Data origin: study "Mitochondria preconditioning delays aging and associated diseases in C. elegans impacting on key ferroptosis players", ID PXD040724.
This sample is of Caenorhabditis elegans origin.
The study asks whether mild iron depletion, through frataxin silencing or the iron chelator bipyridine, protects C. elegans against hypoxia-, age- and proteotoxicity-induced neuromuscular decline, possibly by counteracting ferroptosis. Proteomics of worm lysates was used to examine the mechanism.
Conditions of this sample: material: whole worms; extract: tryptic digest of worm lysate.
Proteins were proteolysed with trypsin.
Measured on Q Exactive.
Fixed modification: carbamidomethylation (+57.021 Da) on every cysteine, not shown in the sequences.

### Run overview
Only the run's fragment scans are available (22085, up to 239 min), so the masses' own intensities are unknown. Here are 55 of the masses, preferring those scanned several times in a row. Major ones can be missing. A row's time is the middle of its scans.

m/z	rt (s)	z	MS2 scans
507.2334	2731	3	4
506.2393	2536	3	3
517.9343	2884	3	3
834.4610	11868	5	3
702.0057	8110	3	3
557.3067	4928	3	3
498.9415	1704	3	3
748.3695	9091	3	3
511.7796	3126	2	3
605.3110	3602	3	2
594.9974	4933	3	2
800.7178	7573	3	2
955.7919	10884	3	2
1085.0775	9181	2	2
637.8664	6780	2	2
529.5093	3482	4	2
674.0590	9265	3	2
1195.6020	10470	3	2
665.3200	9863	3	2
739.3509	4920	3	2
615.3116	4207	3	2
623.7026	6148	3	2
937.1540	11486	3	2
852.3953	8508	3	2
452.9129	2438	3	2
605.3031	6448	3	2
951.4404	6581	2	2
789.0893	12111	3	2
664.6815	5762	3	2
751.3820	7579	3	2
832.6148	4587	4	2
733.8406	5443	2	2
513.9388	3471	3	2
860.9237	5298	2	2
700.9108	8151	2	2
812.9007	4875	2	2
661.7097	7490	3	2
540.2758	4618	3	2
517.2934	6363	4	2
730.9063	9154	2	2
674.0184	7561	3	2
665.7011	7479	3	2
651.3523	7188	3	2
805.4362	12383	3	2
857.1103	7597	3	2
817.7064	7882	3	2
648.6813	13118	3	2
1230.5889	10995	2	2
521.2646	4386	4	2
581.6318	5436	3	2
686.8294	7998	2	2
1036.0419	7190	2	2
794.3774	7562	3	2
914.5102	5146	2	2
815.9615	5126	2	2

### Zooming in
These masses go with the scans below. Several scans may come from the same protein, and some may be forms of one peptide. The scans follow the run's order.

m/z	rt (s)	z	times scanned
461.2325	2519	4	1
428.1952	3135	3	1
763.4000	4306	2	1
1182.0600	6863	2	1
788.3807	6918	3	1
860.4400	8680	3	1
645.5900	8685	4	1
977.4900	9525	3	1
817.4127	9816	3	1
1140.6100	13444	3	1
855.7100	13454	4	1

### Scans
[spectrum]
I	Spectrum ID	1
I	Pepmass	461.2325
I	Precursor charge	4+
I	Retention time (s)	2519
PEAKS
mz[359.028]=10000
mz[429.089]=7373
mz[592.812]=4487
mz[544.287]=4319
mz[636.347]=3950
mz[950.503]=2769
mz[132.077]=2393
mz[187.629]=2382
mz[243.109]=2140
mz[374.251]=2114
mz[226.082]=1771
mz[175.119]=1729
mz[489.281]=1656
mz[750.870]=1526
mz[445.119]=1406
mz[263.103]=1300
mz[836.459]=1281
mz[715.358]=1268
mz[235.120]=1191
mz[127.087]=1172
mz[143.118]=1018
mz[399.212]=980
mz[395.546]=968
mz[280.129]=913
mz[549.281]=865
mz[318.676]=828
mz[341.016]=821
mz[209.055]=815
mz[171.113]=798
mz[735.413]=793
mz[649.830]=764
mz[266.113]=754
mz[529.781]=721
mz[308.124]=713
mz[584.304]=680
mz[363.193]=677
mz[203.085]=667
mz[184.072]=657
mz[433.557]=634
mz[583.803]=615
Plausible peptides:
- NQVAMNPHNTVFDAKR: 0.99
From: Heat shock protein hsp-1 (hsp-1, P09446)
Fragment annotation:
y1 175.119
y3 374.251
y3 2+ 187.629
y4 489.281
y5 636.347
y5 2+ 318.676
y6 735.413
y7 836.459
y8 950.503
y9 2+ 544.287
y9 3+ 363.193
y10 2+ 592.812
y10 3+ 395.546
y11 2+ 649.830
y11 3+ 433.557
y12 2+ 715.358
y13 2+ 750.870
b2 243.109
y10-H2O 2+ 583.803
y10-NH3 2+ 584.304
b2-NH3 226.082
internal VA-CO 143.118
internal VA 171.113
internal AM 203.085
internal PH 235.120
internal FD 263.103
internal PHNTV 549.281

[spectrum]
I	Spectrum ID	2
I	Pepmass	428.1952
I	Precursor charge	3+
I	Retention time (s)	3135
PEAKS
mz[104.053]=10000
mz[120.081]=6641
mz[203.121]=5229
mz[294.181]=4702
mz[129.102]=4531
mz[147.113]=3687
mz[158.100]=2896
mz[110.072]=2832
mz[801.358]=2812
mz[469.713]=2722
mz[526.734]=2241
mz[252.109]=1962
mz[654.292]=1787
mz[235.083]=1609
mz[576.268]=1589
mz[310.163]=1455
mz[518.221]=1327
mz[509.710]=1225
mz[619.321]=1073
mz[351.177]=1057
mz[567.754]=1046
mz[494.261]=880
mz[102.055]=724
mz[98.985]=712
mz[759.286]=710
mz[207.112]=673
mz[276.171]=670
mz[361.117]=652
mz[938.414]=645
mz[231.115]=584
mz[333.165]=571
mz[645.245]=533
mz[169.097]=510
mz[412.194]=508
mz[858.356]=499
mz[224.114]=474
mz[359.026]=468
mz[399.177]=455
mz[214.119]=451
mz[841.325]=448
Plausible peptides:
- MVNHFCAEFK: 0.99
From: Heat shock protein hsp-1 (hsp-1, P09446)
Fragment annotation:
y1 147.113
y2 294.181
y4 494.261
y5 654.292
y6 801.358
y7 938.414
y7 2+ 469.713
y8 2+ 526.734
y9 2+ 576.268
b2 231.115
y1-H2O 129.102
y2-H2O 276.171
y8-NH3 2+ 518.221
y9-NH3 2+ 567.754
a2 203.121
internal VN 214.119
internal NH-CO 224.114
internal NH 252.109
internal VNH 351.177
internal CAE 361.117
internal NHF 399.177
imm(E) 102.055
imm(M) 104.053
imm(H) 110.072
imm(F) 120.081

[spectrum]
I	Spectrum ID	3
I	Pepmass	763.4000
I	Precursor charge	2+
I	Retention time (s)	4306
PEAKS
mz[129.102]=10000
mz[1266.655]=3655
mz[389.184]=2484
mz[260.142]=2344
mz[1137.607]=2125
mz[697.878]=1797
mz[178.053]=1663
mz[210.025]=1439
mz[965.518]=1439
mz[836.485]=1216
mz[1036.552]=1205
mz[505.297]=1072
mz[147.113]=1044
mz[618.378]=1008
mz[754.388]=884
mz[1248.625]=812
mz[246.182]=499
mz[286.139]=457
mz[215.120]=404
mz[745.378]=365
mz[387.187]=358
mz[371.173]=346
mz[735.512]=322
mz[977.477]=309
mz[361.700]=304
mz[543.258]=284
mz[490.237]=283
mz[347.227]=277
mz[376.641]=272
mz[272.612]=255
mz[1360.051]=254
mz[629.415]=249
Plausible peptides:
- MKETAEAFLGTTVK: 0.99
From: Heat shock protein hsp-1 (hsp-1, P09446)
Fragment annotation:
y1 147.113
y2 246.182
y3 347.227
y5 505.297
y6 618.378
y8 836.485
y9 965.518
y10 1036.552
y11 1137.607
y12 1266.655
y13 2+ 697.878
b2 260.142
b3 389.184
b4 490.237
y1-H2O 129.102
b3-H2O 371.173
b5-H2O 543.258
p-H2O 2+ 754.388

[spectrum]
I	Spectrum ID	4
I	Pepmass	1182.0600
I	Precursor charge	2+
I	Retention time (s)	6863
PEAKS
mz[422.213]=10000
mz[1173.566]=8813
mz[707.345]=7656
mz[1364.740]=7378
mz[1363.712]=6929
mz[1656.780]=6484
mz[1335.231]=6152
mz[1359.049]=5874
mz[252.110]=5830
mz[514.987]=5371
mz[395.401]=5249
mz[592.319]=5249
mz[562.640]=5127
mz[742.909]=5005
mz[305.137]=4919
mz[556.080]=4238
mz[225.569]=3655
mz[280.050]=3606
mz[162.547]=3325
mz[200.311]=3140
Plausible peptides:
- HNAVGIDLGTTYSCVGVFMHGK: 0.60
From: Heat shock protein hsp-1 (hsp-1, P09446), if the peptide is right
Fragment annotation:
y15 1656.780
b2 252.110
b4 422.213
b6 592.319
b7 707.345
b3-H2O 305.137

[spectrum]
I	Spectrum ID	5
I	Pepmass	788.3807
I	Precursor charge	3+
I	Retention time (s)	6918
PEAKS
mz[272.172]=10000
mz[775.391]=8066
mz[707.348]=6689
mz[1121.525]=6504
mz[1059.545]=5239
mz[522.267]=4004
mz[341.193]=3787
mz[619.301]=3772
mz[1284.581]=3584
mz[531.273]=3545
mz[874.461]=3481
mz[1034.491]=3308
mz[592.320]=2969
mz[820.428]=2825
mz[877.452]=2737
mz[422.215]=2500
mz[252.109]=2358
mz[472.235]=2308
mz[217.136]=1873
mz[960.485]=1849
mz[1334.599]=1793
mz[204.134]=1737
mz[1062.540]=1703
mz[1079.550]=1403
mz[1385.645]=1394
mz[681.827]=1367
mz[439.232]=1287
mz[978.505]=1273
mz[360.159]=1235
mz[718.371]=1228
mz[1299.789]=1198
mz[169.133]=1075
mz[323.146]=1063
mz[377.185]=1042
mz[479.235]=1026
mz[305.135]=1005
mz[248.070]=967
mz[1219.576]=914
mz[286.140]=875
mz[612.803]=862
Plausible peptides:
- HNAVGIDLGTTYSCVGVFMHGK: 0.99
From: Heat shock protein hsp-1 (hsp-1, P09446)
Fragment annotation:
y2 204.134
y3 341.193
y4 472.235
y5 619.301
y6 718.371
y7 775.391
y8 874.461
y9 1034.491
y10 1121.525
y11 1284.581
y12 1385.645
b2 252.109
b3 323.146
b4 422.215
b5 479.235
b6 592.320
b7 707.348
b8 820.428
b9 877.452
b9 2+ 439.232
b10 978.505
b11 1079.550
b3-H2O 305.135
b10-H2O 960.485
b11-H2O 2+ 531.273
b12-H2O 2+ 612.803
internal SC 248.070
internal GID 286.140

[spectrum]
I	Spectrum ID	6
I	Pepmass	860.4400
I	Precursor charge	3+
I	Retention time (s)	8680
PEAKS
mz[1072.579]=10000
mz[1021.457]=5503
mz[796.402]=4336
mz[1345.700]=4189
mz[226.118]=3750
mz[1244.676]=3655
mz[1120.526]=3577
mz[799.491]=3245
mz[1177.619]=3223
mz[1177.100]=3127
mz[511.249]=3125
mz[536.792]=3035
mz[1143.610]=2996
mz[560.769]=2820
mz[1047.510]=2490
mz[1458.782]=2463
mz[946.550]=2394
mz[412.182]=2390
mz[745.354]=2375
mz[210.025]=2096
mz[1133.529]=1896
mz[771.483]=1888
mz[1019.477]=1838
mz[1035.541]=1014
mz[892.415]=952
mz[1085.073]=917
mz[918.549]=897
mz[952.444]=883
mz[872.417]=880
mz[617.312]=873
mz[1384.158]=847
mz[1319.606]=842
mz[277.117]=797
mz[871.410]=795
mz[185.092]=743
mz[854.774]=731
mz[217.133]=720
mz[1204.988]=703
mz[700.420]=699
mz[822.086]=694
Plausible peptides:
- PQGEVSFFEVLTTAPFSHELSKK as its M+1 isotope: 0.99
From: Long chain fatty acid elongase 6 (elo-6, Q20303)
Fragment annotation:
y9 1072.579
y9 2+ 536.792
y10 1143.610
y11 1244.676
y12 1345.700
y13 1458.782
y21 2+ 1177.100
b2 226.118
b4 412.182
b5 511.249
b7 745.354
b8 892.415
b9 1021.457
b10 1120.526
internal FE 277.117

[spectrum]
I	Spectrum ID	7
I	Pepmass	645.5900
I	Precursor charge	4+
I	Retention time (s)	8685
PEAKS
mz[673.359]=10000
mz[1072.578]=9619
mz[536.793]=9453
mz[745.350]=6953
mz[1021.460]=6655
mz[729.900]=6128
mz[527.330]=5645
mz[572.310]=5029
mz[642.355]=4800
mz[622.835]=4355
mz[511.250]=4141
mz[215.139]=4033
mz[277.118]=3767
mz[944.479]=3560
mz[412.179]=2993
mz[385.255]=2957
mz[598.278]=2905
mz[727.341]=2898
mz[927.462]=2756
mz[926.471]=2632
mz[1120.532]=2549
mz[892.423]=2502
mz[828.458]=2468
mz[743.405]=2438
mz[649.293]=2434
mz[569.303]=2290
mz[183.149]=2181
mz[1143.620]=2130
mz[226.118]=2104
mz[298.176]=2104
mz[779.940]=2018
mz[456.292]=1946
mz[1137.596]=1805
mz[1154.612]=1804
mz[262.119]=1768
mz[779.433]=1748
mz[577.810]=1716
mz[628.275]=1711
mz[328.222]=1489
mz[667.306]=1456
Plausible peptides:
- PQGEVSFFEVLTTAPFSHELSKK as its M+1 isotope: 0.99
From: Long chain fatty acid elongase 6 (elo-6, Q20303)
Fragment annotation:
y7 828.458
y9 1072.578
y9 2+ 536.793
y10 1143.620
y10 2+ 572.310
y11 2+ 622.835
y12 2+ 673.359
y13 2+ 729.900
y14 2+ 779.433
b2 226.118
b4 412.179
b5 511.250
b6 598.278
b7 745.350
b8 892.423
b9 1021.460
b10 1120.532
b7-H2O 727.341
internal LT 215.139
internal FE 277.118
y14 2+ iso1 779.940

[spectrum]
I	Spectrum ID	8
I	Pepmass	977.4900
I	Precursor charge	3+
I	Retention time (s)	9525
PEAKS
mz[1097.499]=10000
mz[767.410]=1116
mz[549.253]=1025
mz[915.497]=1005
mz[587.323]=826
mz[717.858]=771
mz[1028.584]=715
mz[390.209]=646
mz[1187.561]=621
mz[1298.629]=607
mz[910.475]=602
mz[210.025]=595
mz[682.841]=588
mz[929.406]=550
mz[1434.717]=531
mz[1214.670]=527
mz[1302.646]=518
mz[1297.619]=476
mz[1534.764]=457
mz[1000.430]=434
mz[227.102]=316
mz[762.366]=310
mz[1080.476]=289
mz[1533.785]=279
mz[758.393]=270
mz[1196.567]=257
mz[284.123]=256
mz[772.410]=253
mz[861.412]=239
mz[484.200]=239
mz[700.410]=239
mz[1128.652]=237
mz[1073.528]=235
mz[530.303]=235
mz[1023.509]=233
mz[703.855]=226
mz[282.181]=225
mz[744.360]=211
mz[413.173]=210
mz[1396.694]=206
Plausible peptides:
- ETAEAFLGTTVKDAVVTVPAYFNDSQR as its M+1 isotope: 0.90
From: Heat shock protein hsp-1 (hsp-1, P09446)
Fragment annotation:
y3 390.209
y7 929.406
y9 1097.499
y9 2+ 549.253
y10 1196.567
y11 1297.619
y12 1396.694
b7 762.366
b14 1434.717
b14 2+ 717.858
b15 1533.785
y9-NH3 1080.476
b3-H2O 284.123
b5-H2O 484.200
b7-H2O 744.360
b15-H2O 2+ 758.393
y11 iso1 1298.629

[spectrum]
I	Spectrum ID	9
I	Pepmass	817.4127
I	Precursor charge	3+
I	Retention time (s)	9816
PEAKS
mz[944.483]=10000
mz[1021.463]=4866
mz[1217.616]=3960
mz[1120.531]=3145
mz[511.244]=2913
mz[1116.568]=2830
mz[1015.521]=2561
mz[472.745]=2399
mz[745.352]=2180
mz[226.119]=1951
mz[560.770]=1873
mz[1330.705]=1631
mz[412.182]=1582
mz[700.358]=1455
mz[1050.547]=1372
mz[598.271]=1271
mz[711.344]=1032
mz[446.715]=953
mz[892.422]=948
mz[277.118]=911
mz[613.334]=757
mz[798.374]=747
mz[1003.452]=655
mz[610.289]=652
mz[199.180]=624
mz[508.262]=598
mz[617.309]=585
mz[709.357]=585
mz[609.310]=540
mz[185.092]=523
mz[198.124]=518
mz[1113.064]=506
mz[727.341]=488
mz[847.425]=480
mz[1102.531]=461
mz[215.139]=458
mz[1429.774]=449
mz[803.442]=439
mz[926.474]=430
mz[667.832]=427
Plausible peptides:
- PQGEVSFFEVLTTAPFSHELSK: 0.99
From: Long chain fatty acid elongase 6 (elo-6, Q20303)
Fragment annotation:
y5 613.334
y6 700.358
y7 847.425
y8 944.483
y8 2+ 472.745
y9 1015.521
y9 2+ 508.262
y10 1116.568
y11 1217.616
y11 2+ 609.310
y12 1330.705
y13 1429.774
y20 2+ 1113.064
b2 226.119
b4 412.182
b5 511.244
b7 745.352
b8 892.422
b9 1021.463
b10 1120.531
y8-H2O 926.474
b7-H2O 727.341
b9-H2O 1003.452
b10-H2O 1102.531
a2 198.124
internal LT 215.139
internal FE 277.118
internal PFSHEL 711.344

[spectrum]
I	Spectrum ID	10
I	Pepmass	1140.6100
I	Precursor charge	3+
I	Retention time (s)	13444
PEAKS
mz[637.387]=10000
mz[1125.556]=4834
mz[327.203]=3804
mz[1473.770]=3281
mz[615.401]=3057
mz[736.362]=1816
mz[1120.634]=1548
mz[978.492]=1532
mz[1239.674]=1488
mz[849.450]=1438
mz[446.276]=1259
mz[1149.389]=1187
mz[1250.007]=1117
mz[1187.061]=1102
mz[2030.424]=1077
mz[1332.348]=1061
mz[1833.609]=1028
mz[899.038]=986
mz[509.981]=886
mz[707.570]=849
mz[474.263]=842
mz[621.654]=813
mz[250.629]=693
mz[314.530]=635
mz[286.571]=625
Plausible peptides:
- VLNFPSVVLQHFLVGLTSTELFELTQCSLK: 0.60
From: F-box domain-containing protein (pes-2.1, G5ECQ5), if the peptide is right
Fragment annotation:
y6 736.362
y7 849.450
y8 978.492
y9 1125.556
y26 2+ 1473.770
b3 327.203
b4 474.263
a4 446.276

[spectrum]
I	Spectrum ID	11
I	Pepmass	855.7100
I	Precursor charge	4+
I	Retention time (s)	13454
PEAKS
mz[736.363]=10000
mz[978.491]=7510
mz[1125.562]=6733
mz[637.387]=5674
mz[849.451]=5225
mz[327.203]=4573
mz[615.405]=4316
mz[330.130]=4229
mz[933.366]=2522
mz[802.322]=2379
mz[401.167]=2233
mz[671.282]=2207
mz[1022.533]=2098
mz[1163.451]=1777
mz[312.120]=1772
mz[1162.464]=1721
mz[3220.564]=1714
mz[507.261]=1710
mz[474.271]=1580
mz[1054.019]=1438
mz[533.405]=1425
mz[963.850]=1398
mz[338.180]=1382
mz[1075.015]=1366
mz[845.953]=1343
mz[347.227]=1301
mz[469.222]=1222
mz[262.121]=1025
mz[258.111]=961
Plausible peptides:
- VLNFPSVVLQHFLVGLTSTELFELTQCSLK: 0.90
From: F-box domain-containing protein (pes-2.1, G5ECQ5)
Fragment annotation:
y3 347.227
y4 507.261
y6 736.363
y7 849.451
y8 978.491
y9 1125.562
b3 327.203
b4 474.271
internal NF 262.121

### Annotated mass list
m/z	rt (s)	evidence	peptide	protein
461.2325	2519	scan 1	NQVAMNPHNTVFDAKR	hsp-1
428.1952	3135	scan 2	MVNHFCAEFK	hsp-1
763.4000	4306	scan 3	MKETAEAFLGTTVK	hsp-1
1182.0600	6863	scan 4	HNAVGIDLGTTYSCVGVFMHGK (uncertain)	hsp-1, if the peptide is right
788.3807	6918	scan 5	HNAVGIDLGTTYSCVGVFMHGK	hsp-1
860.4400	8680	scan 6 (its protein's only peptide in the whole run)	PQGEVSFFEVLTTAPFSHELSKK as its M+1 isotope	elo-6 (rests on one peptide)
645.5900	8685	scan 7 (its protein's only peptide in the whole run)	PQGEVSFFEVLTTAPFSHELSKK as its M+1 isotope	elo-6 (rests on one peptide)
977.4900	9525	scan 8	ETAEAFLGTTVKDAVVTVPAYFNDSQR as its M+1 isotope	hsp-1
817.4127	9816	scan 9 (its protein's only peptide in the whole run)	PQGEVSFFEVLTTAPFSHELSK	elo-6 (rests on one peptide)
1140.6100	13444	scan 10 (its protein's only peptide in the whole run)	VLNFPSVVLQHFLVGLTSTELFELTQCSLK (uncertain)	pes-2.1, if the peptide is right (rests on one peptide)
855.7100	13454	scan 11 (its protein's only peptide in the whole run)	VLNFPSVVLQHFLVGLTSTELFELTQCSLK	pes-2.1 (rests on one peptide)

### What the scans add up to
- Scans 1, 2, 3, 5 and 8: 5 peptides of Heat shock protein hsp-1 (hsp-1, P09446). These scans cover residues 4-25, 57-72, 128-156 and 238-247 of its 640 residues. Scan 4 may belong here too.
- Scans 6, 7 and 9: 2 peptides of Long chain fatty acid elongase 6 (elo-6, Q20303). These scans cover residues 2-24 of its 274 residues.